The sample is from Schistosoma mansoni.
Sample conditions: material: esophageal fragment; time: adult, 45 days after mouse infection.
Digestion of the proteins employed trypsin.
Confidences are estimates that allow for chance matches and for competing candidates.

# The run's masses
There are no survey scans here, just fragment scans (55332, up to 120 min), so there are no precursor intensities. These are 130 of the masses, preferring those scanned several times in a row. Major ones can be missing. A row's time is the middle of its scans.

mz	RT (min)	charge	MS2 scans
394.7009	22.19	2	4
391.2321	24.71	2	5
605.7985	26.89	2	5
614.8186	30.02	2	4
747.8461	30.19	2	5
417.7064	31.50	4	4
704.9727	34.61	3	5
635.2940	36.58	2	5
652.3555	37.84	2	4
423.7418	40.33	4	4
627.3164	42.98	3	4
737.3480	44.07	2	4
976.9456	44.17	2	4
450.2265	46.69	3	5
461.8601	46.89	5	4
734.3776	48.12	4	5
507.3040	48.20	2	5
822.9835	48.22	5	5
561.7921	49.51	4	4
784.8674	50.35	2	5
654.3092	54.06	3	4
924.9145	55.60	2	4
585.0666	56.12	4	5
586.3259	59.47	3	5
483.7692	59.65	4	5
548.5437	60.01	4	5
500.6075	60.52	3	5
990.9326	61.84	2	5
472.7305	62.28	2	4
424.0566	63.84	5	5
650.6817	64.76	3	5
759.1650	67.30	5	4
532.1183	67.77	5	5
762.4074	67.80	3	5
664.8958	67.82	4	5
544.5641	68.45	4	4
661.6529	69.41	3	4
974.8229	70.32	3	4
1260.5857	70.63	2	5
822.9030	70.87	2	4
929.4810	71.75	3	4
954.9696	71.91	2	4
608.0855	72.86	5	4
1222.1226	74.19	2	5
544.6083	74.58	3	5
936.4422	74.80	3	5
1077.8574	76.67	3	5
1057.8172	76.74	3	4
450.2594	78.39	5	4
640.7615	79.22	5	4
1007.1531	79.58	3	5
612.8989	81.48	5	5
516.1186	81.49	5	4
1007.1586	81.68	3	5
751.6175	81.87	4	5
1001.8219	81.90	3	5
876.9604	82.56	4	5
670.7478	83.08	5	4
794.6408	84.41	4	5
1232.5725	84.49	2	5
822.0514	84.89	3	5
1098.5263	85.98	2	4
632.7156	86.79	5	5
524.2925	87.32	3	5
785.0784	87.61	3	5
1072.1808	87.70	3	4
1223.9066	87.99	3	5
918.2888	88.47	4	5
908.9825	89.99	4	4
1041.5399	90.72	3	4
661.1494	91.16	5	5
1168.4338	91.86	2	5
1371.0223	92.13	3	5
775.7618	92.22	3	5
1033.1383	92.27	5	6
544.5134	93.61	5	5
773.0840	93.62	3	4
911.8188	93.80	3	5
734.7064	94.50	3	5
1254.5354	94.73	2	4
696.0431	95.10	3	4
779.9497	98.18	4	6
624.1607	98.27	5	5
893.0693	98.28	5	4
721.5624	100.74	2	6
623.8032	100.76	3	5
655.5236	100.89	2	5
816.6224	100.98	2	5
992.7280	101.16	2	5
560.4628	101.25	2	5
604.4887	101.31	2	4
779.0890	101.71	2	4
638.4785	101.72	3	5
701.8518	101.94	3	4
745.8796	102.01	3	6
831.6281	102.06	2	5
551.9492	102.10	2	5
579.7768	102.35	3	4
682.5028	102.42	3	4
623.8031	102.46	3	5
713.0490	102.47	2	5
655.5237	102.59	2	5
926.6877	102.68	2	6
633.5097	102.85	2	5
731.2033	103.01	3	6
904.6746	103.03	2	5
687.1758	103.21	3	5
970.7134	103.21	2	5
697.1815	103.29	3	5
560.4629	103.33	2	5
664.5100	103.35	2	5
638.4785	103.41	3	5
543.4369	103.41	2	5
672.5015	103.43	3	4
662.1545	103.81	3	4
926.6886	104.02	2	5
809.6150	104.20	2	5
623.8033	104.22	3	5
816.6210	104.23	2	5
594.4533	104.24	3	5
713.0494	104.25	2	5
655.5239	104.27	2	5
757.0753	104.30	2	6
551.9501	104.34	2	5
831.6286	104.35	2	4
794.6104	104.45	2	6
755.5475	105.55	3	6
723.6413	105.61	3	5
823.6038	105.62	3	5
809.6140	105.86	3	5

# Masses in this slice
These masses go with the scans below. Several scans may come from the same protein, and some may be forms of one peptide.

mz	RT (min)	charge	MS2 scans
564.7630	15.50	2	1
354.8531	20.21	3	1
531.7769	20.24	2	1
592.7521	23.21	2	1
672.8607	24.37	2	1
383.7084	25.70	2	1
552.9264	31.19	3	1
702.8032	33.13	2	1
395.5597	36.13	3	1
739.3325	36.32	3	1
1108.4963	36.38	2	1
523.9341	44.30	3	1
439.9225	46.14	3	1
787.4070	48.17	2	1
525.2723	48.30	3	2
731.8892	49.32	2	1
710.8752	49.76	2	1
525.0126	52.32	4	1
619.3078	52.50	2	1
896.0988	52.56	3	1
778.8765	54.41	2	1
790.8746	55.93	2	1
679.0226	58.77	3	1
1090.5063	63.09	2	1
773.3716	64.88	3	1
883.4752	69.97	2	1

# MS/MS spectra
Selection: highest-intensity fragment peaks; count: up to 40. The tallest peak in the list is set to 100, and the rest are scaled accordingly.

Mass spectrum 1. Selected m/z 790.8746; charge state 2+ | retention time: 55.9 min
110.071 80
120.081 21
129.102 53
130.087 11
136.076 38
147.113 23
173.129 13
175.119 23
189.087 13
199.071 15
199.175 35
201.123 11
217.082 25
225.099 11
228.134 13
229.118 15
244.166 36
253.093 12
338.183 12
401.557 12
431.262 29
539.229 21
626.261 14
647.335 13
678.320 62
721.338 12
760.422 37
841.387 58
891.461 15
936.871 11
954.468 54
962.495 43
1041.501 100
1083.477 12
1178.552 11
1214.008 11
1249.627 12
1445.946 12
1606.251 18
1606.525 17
Top hit: DTDSSLAMLSENGIK, probability 99%
Source protein: Titin (A0A5K4F423)
Annotation: 129.10 -> y1-H2O | 962.50 -> y9 | 760.42 -> y7 | 431.26 -> y4 | 217.08 -> b2 | 147.11 -> y1 | 199.07 -> b2-H2O | 891.46 -> y8 | 189.09 -> a2 | 647.34 -> y6 | 130.09 -> y1-NH3

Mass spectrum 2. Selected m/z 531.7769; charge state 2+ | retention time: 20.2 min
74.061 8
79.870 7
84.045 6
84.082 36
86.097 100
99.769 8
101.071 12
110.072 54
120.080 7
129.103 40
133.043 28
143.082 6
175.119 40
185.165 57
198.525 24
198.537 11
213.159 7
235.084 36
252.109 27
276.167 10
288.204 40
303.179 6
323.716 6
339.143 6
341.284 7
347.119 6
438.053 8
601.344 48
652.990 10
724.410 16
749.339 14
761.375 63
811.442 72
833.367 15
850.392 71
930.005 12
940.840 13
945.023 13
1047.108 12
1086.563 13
Top hit: NHSGHLELR, probability 95%
Source protein: Titin (A0A5K4F423)
Annotation: 86.10 -> Imm-L/I | 811.44 -> y7 | 110.07 -> Imm-H | 288.20 -> y2 | 175.12 -> y1 | 235.08 -> b2-NH3 | 252.11 -> b2 | 724.41 -> y6 | 339.14 -> b3 | 84.05 -> Imm-E-H2O

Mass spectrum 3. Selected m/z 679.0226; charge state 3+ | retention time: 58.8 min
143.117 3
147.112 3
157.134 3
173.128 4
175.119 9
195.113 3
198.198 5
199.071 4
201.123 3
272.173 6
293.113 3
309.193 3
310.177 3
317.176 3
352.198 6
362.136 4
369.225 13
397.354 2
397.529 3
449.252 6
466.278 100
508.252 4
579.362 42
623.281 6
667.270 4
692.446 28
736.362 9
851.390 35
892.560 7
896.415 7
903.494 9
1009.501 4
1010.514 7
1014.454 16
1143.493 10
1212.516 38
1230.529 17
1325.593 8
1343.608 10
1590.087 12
Top hit: AIGHEDIDYESLIIPPPR, probability 99%
Source protein: Titin (A0A5K4F423)
Annotation: 466.28 -> y4 | 579.36 -> y5 | 1212.52 -> b11-H2O | 851.39 -> b8 | 692.45 -> y6 | 1230.53 -> b11 | 1014.45 -> b9 | 369.23 -> y3 | 1143.49 -> b10 | 1343.61 -> b12 | 736.36 -> b7 | 175.12 -> y1 | 1325.59 -> b12-H2O | 892.56 -> y8 | 449.25 -> y4-NH3 | 272.17 -> y2 | 623.28 -> b6 | 352.20 -> y3-NH3 | 508.25 -> b5 | 173.13 -> int. SL-CO | 201.12 -> int. SL | 157.13 -> a2 | 195.11 -> int. PP | 293.11 -> int. YE

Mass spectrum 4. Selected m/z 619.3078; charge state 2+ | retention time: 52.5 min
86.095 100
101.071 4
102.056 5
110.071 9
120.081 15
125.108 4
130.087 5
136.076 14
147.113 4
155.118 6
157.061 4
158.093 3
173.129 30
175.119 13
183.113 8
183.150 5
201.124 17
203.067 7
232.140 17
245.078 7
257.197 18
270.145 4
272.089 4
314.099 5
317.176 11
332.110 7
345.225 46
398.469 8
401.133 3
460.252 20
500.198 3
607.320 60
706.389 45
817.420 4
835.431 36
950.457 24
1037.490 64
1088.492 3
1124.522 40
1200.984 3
Top hit: LSSDEVFDIGR, probability 99%
Source protein: Titin (A0A5K4F423)
Annotation: 86.10 -> Imm-L/I | 1037.49 -> y9 | 607.32 -> y5 | 345.23 -> y3 | 706.39 -> y6 | 1124.52 -> y10 | 835.43 -> y7 | 173.13 -> a2 | 950.46 -> y8 | 460.25 -> y4 | 201.12 -> b2 | 232.14 -> y2 | 120.08 -> Imm-F | 175.12 -> y1 | 183.11 -> b2-H2O | 245.08 -> int. DE | 203.07 -> int. SD | 332.11 -> int. SDE | 314.10 -> int. SDE-H2O | 102.06 -> Imm-E | 270.15 -> b3-H2O | 817.42 -> y7-H2O | 158.09 -> y1-NH3

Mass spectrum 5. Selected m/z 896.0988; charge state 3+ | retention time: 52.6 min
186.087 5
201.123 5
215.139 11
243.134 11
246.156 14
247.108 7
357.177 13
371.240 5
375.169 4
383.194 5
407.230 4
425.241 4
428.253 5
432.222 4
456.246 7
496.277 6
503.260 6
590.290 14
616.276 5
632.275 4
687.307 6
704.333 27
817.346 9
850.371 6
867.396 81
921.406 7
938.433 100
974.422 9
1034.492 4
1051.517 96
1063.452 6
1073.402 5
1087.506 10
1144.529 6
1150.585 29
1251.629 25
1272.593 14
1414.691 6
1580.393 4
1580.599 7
Top hit: IENVC[Carbamidomethyl]KDDLGQYTVIAYNSAGEAR, probability 99%
Source protein: Titin (A0A5K4F423)
Annotation: 938.43 -> y9 | 1051.52 -> y10 | 867.40 -> y8 | 1150.59 -> y11 | 704.33 -> y7 | 1251.63 -> y12 | 246.16 -> y2 | 1272.59 -> b11 | 590.29 -> y6 | 357.18 -> b3 | 215.14 -> a2 | 243.13 -> b2 | 1087.51 -> b9 | 974.42 -> b8 | 921.41 -> y9-NH3 | 456.25 -> b4 | 687.31 -> y7-NH3 | 503.26 -> y5 | 1414.69 -> y13 | 1144.53 -> b10 | 850.37 -> y8-NH3 | 186.09 -> int. GQ | 428.25 -> a4 | 201.12 -> int. TV | 616.28 -> b5 | 432.22 -> y4 | 1034.49 -> y10-NH3

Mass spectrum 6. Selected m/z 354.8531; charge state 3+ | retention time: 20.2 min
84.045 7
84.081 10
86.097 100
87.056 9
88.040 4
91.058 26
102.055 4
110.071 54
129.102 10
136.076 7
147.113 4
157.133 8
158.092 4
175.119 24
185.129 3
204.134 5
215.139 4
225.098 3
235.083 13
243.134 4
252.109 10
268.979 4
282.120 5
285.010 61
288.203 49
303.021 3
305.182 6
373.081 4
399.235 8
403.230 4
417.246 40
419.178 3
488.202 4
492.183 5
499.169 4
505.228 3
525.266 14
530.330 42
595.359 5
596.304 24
Same neutral mass as scan 2, in a different charge state and at about the same time. The peaks in common include scan 2's b2, y1 and y2.
Top hit: NHSGHLELR, probability 99%
Source protein: Titin (A0A5K4F423)
Annotation: 86.10 -> Imm-L/I | 110.07 -> Imm-H | 288.20 -> y2 | 530.33 -> y4 | 417.25 -> y3 | 175.12 -> y1 | 235.08 -> b2-NH3 | 252.11 -> b2 | 87.06 -> a1 | 399.24 -> y3-H2O | 84.05 -> Imm-E-H2O | 282.12 -> int. HSG | 102.06 -> Imm-E | 215.14 -> int. LE-CO | 158.09 -> y1-NH3 | 243.13 -> int. LE | 419.18 -> int. HSGH | 225.10 -> int. HS

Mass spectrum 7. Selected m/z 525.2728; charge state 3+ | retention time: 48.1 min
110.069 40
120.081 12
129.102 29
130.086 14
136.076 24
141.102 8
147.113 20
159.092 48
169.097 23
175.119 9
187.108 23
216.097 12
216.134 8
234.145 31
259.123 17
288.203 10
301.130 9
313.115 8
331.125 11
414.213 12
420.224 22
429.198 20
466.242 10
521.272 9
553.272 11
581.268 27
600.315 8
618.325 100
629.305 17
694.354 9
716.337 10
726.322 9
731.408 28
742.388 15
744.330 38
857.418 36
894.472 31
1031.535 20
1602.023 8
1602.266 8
Top hit: VDTNLHYIPTWSK, probability 99%
Source protein: Titin (A0A5K4F423)
Annotation: 618.33 -> y5 | 159.09 -> Imm-W | 110.07 -> Imm-H | 234.15 -> y2 | 894.47 -> y7 | 129.10 -> y1-H2O | 731.41 -> y6 | 136.08 -> Imm-Y | 187.11 -> a2 | 420.22 -> y3 | 1031.54 -> y8 | 147.11 -> y1 | 130.09 -> y1-NH3 | 414.21 -> int. LHY | 216.10 -> int. TN | 331.13 -> int. DTN | 466.24 -> int. TNLH | 521.27 -> y4 | 301.13 -> int. HY | 313.12 -> int. DTN-H2O | 600.32 -> y5-H2O | 216.13 -> y2-H2O

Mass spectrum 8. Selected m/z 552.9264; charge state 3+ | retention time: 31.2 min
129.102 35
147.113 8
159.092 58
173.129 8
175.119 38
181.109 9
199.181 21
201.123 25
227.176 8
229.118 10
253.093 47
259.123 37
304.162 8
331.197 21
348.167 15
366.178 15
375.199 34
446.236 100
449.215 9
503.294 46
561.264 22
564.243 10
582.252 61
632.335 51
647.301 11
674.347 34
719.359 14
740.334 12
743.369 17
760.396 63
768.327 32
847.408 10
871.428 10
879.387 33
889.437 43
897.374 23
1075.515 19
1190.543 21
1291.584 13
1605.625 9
Top hit: HDITDWEQEKAER, probability 99%
Source protein: Titin (A0A5K4F423)
Annotation: 760.40 -> y6 | 582.25 -> b5 | 159.09 -> Imm-W | 632.34 -> y5 | 253.09 -> b2 | 503.29 -> y4 | 889.44 -> y7 | 175.12 -> y1 | 375.20 -> y3 | 768.33 -> b6 | 201.12 -> int. DI-CO | 897.37 -> b7 | 1190.54 -> y9 | 1075.52 -> y8 | 743.37 -> y6-NH3 | 366.18 -> b3 | 348.17 -> b3-H2O | 1291.58 -> y10 | 740.33 -> a6 | 564.24 -> b5-H2O | 229.12 -> int. DI | 871.43 -> y7-H2O | 449.22 -> b4-H2O | 304.16 -> y2

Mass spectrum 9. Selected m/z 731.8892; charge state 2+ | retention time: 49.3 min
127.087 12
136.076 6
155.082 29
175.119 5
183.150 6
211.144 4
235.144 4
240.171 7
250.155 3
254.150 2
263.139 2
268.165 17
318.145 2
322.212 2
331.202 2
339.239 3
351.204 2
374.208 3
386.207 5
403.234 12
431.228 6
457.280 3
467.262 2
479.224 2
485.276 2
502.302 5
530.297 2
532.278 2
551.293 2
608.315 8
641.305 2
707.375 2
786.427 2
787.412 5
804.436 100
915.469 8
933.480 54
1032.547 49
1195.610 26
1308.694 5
Top hit: GPLYVEPVGGGVYR, probability 99%
Source protein: Titin (A0A5K4F423)
Annotation: 804.44 -> y8 | 933.48 -> y9 | 1032.55 -> y10 | 155.08 -> b2 | 1195.61 -> y11 | 268.17 -> b3 | 127.09 -> a2 | 403.23 -> a4 | 608.32 -> y6 | 915.47 -> y9-H2O | 240.17 -> a3 | 431.23 -> b4 | 183.15 -> int. PL-CO | 136.08 -> Imm-Y | 1308.69 -> y12 | 787.41 -> y8-NH3 | 502.30 -> a5 | 175.12 -> y1 | 235.14 -> int. YV-CO | 211.14 -> int. PL | 250.16 -> b3-H2O | 374.21 -> int. PLY | 263.14 -> int. YV | 551.29 -> y5 | 530.30 -> b5 | 254.15 -> int. PVG | 467.26 -> int. PVGGGV

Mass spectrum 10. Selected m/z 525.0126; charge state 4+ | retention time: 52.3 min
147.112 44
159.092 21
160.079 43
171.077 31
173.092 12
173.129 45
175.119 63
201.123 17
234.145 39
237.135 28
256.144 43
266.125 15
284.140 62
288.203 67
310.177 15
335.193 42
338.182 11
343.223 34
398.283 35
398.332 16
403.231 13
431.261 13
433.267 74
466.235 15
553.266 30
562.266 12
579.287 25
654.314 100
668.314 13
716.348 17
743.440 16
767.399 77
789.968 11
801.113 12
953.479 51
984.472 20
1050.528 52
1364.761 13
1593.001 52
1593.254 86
Top hit: MTVHQALEHPWITSMTSK, probability 99%
Source protein: Titin (A0A5K4F423)
Annotation: 654.31 -> y6 | 767.40 -> y7 | 1050.53 -> y9 | 953.48 -> y8 | 147.11 -> y1 | 335.19 -> y3 | 234.15 -> y2 | 553.27 -> y5 | 716.35 -> int. PWITSM | 466.24 -> y4 | 668.31 -> b6 | 338.18 -> int. TVH

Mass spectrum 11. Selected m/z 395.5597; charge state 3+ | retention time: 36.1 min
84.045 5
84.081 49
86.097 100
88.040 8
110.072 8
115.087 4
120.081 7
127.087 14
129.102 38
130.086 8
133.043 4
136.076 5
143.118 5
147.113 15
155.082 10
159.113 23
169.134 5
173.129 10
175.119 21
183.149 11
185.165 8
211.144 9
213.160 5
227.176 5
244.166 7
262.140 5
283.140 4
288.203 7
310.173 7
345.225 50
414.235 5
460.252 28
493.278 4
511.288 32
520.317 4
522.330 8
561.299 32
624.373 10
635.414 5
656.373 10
Top hit: DGKPLLTDGIR, probability 99%
Source protein: Titin (A0A5K4F423)
Annotation: 86.10 -> Imm-L/I | 345.23 -> y3 | 84.08 -> Imm-K-NH3 | 511.29 -> b5 | 561.30 -> y5 | 460.25 -> y4 | 175.12 -> y1 | 183.15 -> int. PL-CO | 624.37 -> b6 | 656.37 -> y6-H2O | 211.14 -> int. PL | 88.04 -> a1 | 288.20 -> y2 | 227.18 -> int. LL | 283.14 -> b3-H2O | 493.28 -> b5-H2O

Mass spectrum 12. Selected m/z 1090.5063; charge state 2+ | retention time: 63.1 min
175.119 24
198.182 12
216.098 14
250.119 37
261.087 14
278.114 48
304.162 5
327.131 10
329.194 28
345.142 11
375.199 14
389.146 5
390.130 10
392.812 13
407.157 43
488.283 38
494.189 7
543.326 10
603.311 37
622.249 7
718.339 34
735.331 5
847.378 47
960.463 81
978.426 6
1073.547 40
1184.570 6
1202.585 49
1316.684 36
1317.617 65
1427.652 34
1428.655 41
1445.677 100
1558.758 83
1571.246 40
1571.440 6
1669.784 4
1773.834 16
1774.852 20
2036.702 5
Top hit: NYESQIQDEILEDDIAER, probability 99%
Source protein: Titin (A0A5K4F423)
Annotation: 1445.68 -> y12 | 1558.76 -> y13 | 960.46 -> y8 | 1317.62 -> y11 | 1202.59 -> y10 | 278.11 -> b2 | 847.38 -> y7 | 407.16 -> b3 | 1428.66 -> y12-NH3 | 1073.55 -> y9 | 488.28 -> y4 | 603.31 -> y5 | 250.12 -> a2 | 718.34 -> y6 | 175.12 -> y1 | 375.20 -> y3 | 261.09 -> b2-NH3 | 216.10 -> int. SQ | 345.14 -> int. ESQ | 327.13 -> int. ESQ-H2O | 390.13 -> b3-NH3 | 622.25 -> b5 | 494.19 -> b4 | 978.43 -> b8 | 1184.57 -> y10-H2O | 389.15 -> b3-H2O | 735.33 -> b6 | 304.16 -> y2 | 1669.78 -> y14-NH3

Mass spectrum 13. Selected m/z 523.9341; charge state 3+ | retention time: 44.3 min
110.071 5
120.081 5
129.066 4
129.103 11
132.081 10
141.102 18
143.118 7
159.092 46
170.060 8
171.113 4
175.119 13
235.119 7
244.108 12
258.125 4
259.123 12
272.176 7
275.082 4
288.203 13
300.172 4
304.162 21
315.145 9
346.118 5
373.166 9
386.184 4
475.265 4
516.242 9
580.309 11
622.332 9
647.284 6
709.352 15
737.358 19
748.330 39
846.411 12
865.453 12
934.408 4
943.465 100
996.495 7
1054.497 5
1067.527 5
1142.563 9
Top hit: LGWAAQPHEYELR, probability 99%
Source protein: Titin (A0A5K4F423)
Annotation: 943.47 -> y7 | 159.09 -> Imm-W | 709.35 -> y5 | 175.12 -> y1 | 288.20 -> y2 | 846.41 -> y6 | 244.11 -> int. GW | 580.31 -> y4 | 1142.56 -> y9 | 315.15 -> int. GWA | 143.12 -> a2 | 235.12 -> int. PH | 110.07 -> Imm-H | 1054.50 -> y8-NH3 | 171.11 -> b2 | 258.13 -> int. WA | 386.18 -> int. GWAA
Probably mixed in: GAVC[Carbamidomethyl]NAMKDFTQAR (3+), giving 129.07 -> b2 | 475.27 -> y4 | 622.33 -> y5 | 737.36 -> y6 | 865.45 -> y7 | 996.50 -> y8 | 1067.53 -> y9

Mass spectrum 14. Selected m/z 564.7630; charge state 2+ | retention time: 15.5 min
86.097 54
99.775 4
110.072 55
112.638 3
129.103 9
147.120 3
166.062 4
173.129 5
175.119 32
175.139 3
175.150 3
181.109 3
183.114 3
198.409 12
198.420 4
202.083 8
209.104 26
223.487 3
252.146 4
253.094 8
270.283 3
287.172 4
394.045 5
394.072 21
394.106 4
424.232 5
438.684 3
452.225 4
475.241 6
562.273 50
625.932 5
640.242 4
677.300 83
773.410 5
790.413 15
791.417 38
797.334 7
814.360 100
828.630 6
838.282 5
Top hit: GGSIHDSYHR, probability 99%
Source protein: Titin (A0A5K4F423)
Annotation: 814.36 -> y6 | 677.30 -> y5 | 110.07 -> Imm-H | 86.10 -> Imm-L/I | 562.27 -> y4 | 175.12 -> y1 | 253.09 -> int. HD | 202.08 -> b3 | 797.33 -> y6-NH3 | 475.24 -> y3 | 424.23 -> a5 | 452.23 -> b5

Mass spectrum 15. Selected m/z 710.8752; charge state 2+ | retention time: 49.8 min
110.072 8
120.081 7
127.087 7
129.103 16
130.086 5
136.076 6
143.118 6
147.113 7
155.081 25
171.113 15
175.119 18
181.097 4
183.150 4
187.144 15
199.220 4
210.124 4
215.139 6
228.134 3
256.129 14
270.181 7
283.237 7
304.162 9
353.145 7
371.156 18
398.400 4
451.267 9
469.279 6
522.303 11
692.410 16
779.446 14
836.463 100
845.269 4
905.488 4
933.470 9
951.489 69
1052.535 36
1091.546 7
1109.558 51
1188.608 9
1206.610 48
Top hit: ITPGTN[Deamidated]GSGLAYLR, probability 99%
Source protein: Titin (A0A5K4F423)
Annotation: 836.46 -> y8 | 951.49 -> y9 | 1109.56 -> y11 | 1206.61 -> y12 | 1052.54 -> y10 | 155.08 -> int. PG | 371.16 -> int. PGTN[Deamidated] | 175.12 -> y1 | 692.41 -> y6 | 187.14 -> a2 | 171.11 -> int. GL | 779.45 -> y7 | 256.13 -> int. TPG | 522.30 -> y4 | 451.27 -> y3 | 1188.61 -> y12-H2O | 1091.55 -> y11-H2O | 127.09 -> int. PG-CO | 215.14 -> b2 | 136.08 -> Imm-Y | 143.12 -> int. GL-CO

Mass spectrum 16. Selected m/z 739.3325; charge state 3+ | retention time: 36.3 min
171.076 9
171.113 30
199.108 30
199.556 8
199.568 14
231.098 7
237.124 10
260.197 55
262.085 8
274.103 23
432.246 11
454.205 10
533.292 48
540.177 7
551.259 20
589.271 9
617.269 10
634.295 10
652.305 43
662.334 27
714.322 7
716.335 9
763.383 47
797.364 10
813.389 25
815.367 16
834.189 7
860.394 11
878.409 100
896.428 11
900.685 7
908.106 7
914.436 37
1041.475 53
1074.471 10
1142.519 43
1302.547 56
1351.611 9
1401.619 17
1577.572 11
Top hit: TPSTQHYVC[Carbamidomethyl]TYDTETGDIK, probability 99%
Source protein: Titin (A0A5K4F423)
Annotation: 878.41 -> y8 | 1302.55 -> y11 | 260.20 -> y2 | 1041.48 -> y9 | 533.29 -> y5 | 763.38 -> y7 | 652.31 -> b6 | 1142.52 -> y10 | 914.44 -> b8 | 199.11 -> b2 | 171.11 -> a2 | 662.33 -> y6 | 274.10 -> int. TGD | 551.26 -> int. PSTQH | 1401.62 -> y12 | 815.37 -> b7 | 860.39 -> y8-H2O | 896.43 -> b8-H2O | 432.25 -> y4 | 1074.47 -> b9 | 634.30 -> b6-H2O | 454.21 -> int. STQH | 797.36 -> b7-H2O | 262.09 -> int. C[Carbamidomethyl]T | 231.10 -> int. TE | 714.32 -> int. PSTQHY | 540.18 -> int. C[Carbamidomethyl]TYD

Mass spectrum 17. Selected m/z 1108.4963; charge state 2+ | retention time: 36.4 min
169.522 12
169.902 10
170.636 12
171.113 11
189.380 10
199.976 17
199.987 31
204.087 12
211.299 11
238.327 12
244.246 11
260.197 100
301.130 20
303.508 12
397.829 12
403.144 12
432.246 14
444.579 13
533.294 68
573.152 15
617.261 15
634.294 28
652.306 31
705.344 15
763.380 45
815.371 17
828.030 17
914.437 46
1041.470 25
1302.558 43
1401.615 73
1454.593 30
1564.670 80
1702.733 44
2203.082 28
Same neutral mass as scan 16, in a different charge state and at about the same time. Shared peaks include scan 16's b8, y2, y4, y5, y7, y9, y11 and y12.
Top hit: TPSTQHYVC[Carbamidomethyl]TYDTETGDIK, probability 90%
Source protein: Titin (A0A5K4F423)
Annotation: 260.20 -> y2 | 1564.67 -> y13 | 1401.62 -> y12 | 533.29 -> y5 | 914.44 -> b8 | 763.38 -> y7 | 1302.56 -> y11 | 652.31 -> b6 | 634.29 -> b6-H2O | 1041.47 -> y9 | 301.13 -> int. HY | 815.37 -> b7 | 432.25 -> y4 | 403.14 -> int. ETGD | 171.11 -> a2

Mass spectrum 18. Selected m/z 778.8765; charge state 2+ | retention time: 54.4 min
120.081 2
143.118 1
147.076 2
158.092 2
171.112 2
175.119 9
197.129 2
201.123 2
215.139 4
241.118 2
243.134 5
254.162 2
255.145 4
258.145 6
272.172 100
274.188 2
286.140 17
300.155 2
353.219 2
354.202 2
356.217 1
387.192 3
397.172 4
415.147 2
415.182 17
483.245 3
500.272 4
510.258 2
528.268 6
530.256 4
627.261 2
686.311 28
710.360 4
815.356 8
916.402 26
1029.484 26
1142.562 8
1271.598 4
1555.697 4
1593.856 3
Top hit: DGIEILTEPSDDPR, probability 99%
Source protein: Titin (A0A5K4F423)
Annotation: 272.17 -> y2 | 686.31 -> y6 | 1029.48 -> y9 | 916.40 -> y8 | 415.18 -> b4 | 286.14 -> b3 | 175.12 -> y1 | 1142.56 -> y10 | 815.36 -> y7 | 528.27 -> b5 | 258.15 -> a3 | 243.13 -> int. IE | 215.14 -> int. LT | 397.17 -> b4-H2O | 500.27 -> a5 | 255.15 -> y2-NH3 | 300.16 -> int. GIE | 197.13 -> int. LT-H2O | 510.26 -> b5-H2O | 415.15 -> int. PSDD | 171.11 -> int. GI | 158.09 -> y1-NH3 | 254.16 -> y2-H2O | 143.12 -> int. GI-CO | 356.22 -> int. IEI

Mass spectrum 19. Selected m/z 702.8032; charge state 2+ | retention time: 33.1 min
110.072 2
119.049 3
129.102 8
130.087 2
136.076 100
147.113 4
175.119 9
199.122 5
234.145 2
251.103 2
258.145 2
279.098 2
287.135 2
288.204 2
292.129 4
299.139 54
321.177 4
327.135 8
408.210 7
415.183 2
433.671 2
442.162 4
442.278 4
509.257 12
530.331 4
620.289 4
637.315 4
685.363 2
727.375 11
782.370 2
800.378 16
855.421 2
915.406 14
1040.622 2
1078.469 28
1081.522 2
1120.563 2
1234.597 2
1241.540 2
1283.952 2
Top hit: YYYDYQTSSSK, probability 99%
Source protein: Titin (A0A5K4F423)
Annotation: 136.08 -> Imm-Y | 299.14 -> a2 | 1078.47 -> y9 | 800.38 -> y7 | 915.41 -> y8 | 509.26 -> y5 | 327.14 -> b2 | 129.10 -> y1-H2O | 408.21 -> y4 | 620.29 -> y6-NH3 | 321.18 -> y3 | 292.13 -> int. YQ | 637.32 -> y6 | 147.11 -> y1 | 442.16 -> int. YYD | 1241.54 -> y10 | 234.15 -> y2 | 130.09 -> y1-NH3 | 782.37 -> y7-H2O | 251.10 -> int. YD-CO | 279.10 -> int. YD

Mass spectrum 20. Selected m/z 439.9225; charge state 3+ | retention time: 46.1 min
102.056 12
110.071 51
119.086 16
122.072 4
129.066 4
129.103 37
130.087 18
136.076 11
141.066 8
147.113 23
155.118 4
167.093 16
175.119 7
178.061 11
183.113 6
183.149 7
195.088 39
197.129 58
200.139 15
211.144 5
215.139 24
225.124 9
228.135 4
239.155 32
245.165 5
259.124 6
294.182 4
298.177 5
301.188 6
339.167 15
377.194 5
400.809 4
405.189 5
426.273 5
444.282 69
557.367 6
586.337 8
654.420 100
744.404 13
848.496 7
Top hit: ELNIGHPLPSLK, probability 90%
Source protein: Titin (A0A5K4F423)
Annotation: 654.42 -> y6 | 444.28 -> y4 | 110.07 -> Imm-H | 195.09 -> int. GH | 129.10 -> y1-H2O | 215.14 -> a2 | 147.11 -> y1 | 130.09 -> y1-NH3 | 167.09 -> int. GH-CO | 339.17 -> b3-H2O | 200.14 -> int. LN-CO | 102.06 -> a1 | 225.12 -> b2-H2O | 183.15 -> int. PL-CO | 848.50 -> y8 | 557.37 -> y5 | 211.14 -> int. PL | 298.18 -> int. LPS | 426.27 -> y4-H2O | 228.14 -> int. LN

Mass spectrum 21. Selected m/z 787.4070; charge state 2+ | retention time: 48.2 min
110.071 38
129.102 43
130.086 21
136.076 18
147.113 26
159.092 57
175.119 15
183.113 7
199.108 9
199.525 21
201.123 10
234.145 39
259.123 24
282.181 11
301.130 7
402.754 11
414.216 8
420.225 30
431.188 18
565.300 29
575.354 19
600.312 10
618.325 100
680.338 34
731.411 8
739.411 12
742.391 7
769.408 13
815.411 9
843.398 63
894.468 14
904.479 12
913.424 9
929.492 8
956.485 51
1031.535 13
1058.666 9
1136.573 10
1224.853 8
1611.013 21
Same neutral mass as scan 7, at another charge and at about the same time. Shared peaks include scan 7's y1, y2, y3, y5, y6, y7 and y8.
Top hit: VDTNLHYIPTWSK, probability 95% / VTDNLHYIPTWSK, probability 5%
The order of two neighbouring residues is in doubt.
Source protein: Titin (A0A5K4F423)
Annotation, assuming the first: 618.33 -> y5 | 843.40 -> b7 | 159.09 -> Imm-W | 956.49 -> b8 | 129.10 -> y1-H2O | 234.15 -> y2 | 110.07 -> Imm-H | 680.34 -> b6 | 420.23 -> y3 | 147.11 -> y1 | 130.09 -> y1-NH3 | 136.08 -> Imm-Y | 894.47 -> y7 | 1031.54 -> y8 | 1136.57 -> b10-H2O | 600.31 -> y5-H2O | 815.41 -> a7 | 199.11 -> int. PT | 414.22 -> int. LHY | 731.41 -> y6 | 301.13 -> int. HY

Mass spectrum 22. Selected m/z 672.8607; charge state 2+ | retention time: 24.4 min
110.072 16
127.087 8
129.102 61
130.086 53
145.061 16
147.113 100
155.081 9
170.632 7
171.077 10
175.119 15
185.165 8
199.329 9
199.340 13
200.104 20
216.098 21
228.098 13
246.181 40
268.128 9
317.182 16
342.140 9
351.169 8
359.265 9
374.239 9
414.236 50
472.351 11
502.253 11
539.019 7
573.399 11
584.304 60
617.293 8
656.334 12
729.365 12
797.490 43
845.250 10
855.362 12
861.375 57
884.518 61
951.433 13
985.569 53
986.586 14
Top hit: SGTNTSSHTLLVK, probability 99%
Source protein: Titin (A0A5K4F423)
Annotation: 147.11 -> y1 | 129.10 -> y1-H2O | 884.52 -> y8 | 130.09 -> y1-NH3 | 985.57 -> y9 | 797.49 -> y7 | 246.18 -> y2 | 216.10 -> int. TN | 110.07 -> Imm-H | 145.06 -> b2 | 228.10 -> b3-H2O | 855.36 -> b9-H2O | 472.35 -> y4 | 573.40 -> y5 | 342.14 -> b4-H2O | 359.27 -> y3

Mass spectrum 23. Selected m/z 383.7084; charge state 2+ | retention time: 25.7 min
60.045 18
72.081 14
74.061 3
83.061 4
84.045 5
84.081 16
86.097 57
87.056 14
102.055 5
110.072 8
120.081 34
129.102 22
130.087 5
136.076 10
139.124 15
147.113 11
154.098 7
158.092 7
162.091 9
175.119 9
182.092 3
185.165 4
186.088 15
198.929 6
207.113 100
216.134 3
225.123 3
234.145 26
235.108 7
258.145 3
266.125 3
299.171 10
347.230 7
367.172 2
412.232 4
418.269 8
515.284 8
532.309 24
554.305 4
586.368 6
Top hit: SFNAISK, probability 99%
Source protein: Titin (A0A5K4F423)
Annotation: 207.11 -> a2 | 86.10 -> Imm-L/I | 120.08 -> Imm-F | 234.15 -> y2 | 532.31 -> y5 | 129.10 -> y1-H2O | 60.05 -> a1 | 84.08 -> Imm-K-NH3 | 186.09 -> int. NA | 87.06 -> Imm-N | 147.11 -> y1 | 299.17 -> int. NAI | 418.27 -> y4 | 515.28 -> y5-NH3 | 235.11 -> b2 | 347.23 -> y3 | 158.09 -> int. NA-CO | 130.09 -> y1-NH3 | 258.15 -> y5-NH3^2+ | 216.13 -> y2-H2O

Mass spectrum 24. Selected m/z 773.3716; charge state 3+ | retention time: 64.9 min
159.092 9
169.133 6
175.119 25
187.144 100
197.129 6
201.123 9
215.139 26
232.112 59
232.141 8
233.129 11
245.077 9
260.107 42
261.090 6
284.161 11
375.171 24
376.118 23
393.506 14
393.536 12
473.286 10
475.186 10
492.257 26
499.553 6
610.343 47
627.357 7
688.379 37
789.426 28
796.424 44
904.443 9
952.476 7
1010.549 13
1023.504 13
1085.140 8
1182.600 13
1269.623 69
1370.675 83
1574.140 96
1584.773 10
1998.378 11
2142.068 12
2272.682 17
Top hit: TIC[Carbamidomethyl]VMEDVTSGDTLWHQLGR, probability 99%
Source protein: Titin (A0A5K4F423)
Annotation: 187.14 -> a2 | 1370.68 -> y12 | 1269.62 -> y11 | 232.11 -> int. C[Carbamidomethyl]V-CO | 610.34 -> y5 | 796.42 -> y6 | 260.11 -> int. C[Carbamidomethyl]V | 215.14 -> b2 | 175.12 -> y1 | 375.17 -> b3 | 376.12 -> int. MED | 1182.60 -> y10 | 1010.55 -> y8 | 1584.77 -> y14 | 473.29 -> y4 | 475.19 -> int. VMED | 245.08 -> int. ED | 201.12 -> int. VT | 159.09 -> Imm-W | 232.14 -> y2 | 261.09 -> int. ME | 197.13 -> b2-H2O

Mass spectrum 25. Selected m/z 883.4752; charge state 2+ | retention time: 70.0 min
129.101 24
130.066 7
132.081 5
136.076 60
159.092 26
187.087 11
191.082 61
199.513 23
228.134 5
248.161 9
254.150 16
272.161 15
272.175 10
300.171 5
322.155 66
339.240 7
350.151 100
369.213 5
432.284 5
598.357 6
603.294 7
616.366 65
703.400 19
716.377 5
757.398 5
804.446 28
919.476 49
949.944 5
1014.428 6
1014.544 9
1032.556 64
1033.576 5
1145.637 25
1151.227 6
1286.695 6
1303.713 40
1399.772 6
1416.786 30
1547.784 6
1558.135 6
Top hit: YWLGTIIDTSPSALTK, probability 99%
Source protein: Titin (A0A5K4F423)
Annotation: 350.15 -> b2 | 322.16 -> a2 | 616.37 -> y6 | 1032.56 -> y10 | 136.08 -> Imm-Y | 919.48 -> y9 | 1303.71 -> y13 | 1416.79 -> y14 | 804.45 -> y8 | 159.09 -> Imm-W | 1145.64 -> y11 | 129.10 -> y1-H2O | 703.40 -> y7 | 254.15 -> int. LGT-H2O | 272.16 -> int. LGT | 272.18 -> int. WL-CO | 1014.54 -> y10-H2O | 248.16 -> y2 | 603.29 -> b5-H2O | 1399.77 -> y14-NH3 | 1286.70 -> y13-NH3 | 598.36 -> y6-H2O | 716.38 -> b6-H2O | 300.17 -> int. WL | 369.21 -> int. PSAL | 432.28 -> y4

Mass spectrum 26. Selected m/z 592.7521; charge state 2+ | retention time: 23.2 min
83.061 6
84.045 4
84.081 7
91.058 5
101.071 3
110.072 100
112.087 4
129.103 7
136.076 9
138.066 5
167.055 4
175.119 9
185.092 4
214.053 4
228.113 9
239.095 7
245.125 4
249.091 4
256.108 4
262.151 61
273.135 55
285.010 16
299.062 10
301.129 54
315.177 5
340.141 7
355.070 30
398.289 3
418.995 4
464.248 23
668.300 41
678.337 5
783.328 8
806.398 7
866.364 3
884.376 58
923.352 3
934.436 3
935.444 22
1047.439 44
Top hit: HYTDGSFDSR, probability 99%
Source protein: Titin (A0A5K4F423)
Annotation: 110.07 -> Imm-H | 262.15 -> y2 | 884.38 -> y8 | 273.14 -> a2 | 301.13 -> b2 | 1047.44 -> y9 | 668.30 -> y6 | 136.08 -> Imm-Y | 175.12 -> y1 | 783.33 -> y7 | 245.13 -> y2-NH3 | 112.09 -> Imm-R-NH3 | 923.35 -> b8 | 866.36 -> y8-H2O

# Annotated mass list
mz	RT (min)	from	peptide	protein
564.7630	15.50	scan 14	GGSIHDSYHR	Titin (A0A5K4F423)
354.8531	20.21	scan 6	NHSGHLELR	Titin (A0A5K4F423)
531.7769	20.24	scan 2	NHSGHLELR	Titin (A0A5K4F423)
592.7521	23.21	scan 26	HYTDGSFDSR	Titin (A0A5K4F423)
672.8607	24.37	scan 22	SGTNTSSHTLLVK	Titin (A0A5K4F423)
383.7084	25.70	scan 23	SFNAISK	Titin (A0A5K4F423)
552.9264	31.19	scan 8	HDITDWEQEKAER	Titin (A0A5K4F423)
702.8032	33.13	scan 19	YYYDYQTSSSK	Titin (A0A5K4F423)
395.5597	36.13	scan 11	DGKPLLTDGIR	Titin (A0A5K4F423)
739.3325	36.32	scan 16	TPSTQHYVC[Carbamidomethyl]TYDTETGDIK	Titin (A0A5K4F423)
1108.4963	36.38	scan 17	TPSTQHYVC[Carbamidomethyl]TYDTETGDIK	Titin (A0A5K4F423)
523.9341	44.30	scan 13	LGWAAQPHEYELR	Titin (A0A5K4F423)
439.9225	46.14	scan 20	ELNIGHPLPSLK	Titin (A0A5K4F423)
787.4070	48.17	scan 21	VDTNLHYIPTWSK	Titin (A0A5K4F423)
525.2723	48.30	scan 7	VDTNLHYIPTWSK	Titin (A0A5K4F423)
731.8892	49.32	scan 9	GPLYVEPVGGGVYR	Titin (A0A5K4F423)
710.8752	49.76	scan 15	ITPGTN[Deamidated]GSGLAYLR	Titin (A0A5K4F423)
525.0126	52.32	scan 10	MTVHQALEHPWITSMTSK	Titin (A0A5K4F423)
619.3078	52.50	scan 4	LSSDEVFDIGR	Titin (A0A5K4F423)
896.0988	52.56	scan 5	IENVC[Carbamidomethyl]KDDLGQYTVIAYNSAGEAR	Titin (A0A5K4F423)
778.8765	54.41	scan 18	DGIEILTEPSDDPR	Titin (A0A5K4F423)
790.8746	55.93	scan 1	DTDSSLAMLSENGIK	Titin (A0A5K4F423)
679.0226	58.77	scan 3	AIGHEDIDYESLIIPPPR	Titin (A0A5K4F423)
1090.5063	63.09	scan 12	NYESQIQDEILEDDIAER	Titin (A0A5K4F423)
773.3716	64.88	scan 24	TIC[Carbamidomethyl]VMEDVTSGDTLWHQLGR	Titin (A0A5K4F423)
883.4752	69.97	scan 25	YWLGTIIDTSPSALTK	Titin (A0A5K4F423)

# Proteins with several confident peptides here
- Scans 1, 2, 3, 4, 5, 6, 7, 8, 9, 10, 11, 12, 13, 14, 15, 16, 17, 18, 19, 20, 21, 22, 23, 24, 25 and 26: 23 peptides of Titin (A0A5K4F423). These scans cover residues 6622-6653, 6766-6776, 6898-6904, 7138-7150, 7365-7374, 7400-7415, 7460-7472, 7498-7517, 7663-7680, 7710-7727, 7765-7785, 7854-7884, 8083-8093, 8104-8116, 8206-8219, 8224-8256, 8322-8335, 8389-8403 and 8443-8455 of its 8564 residues.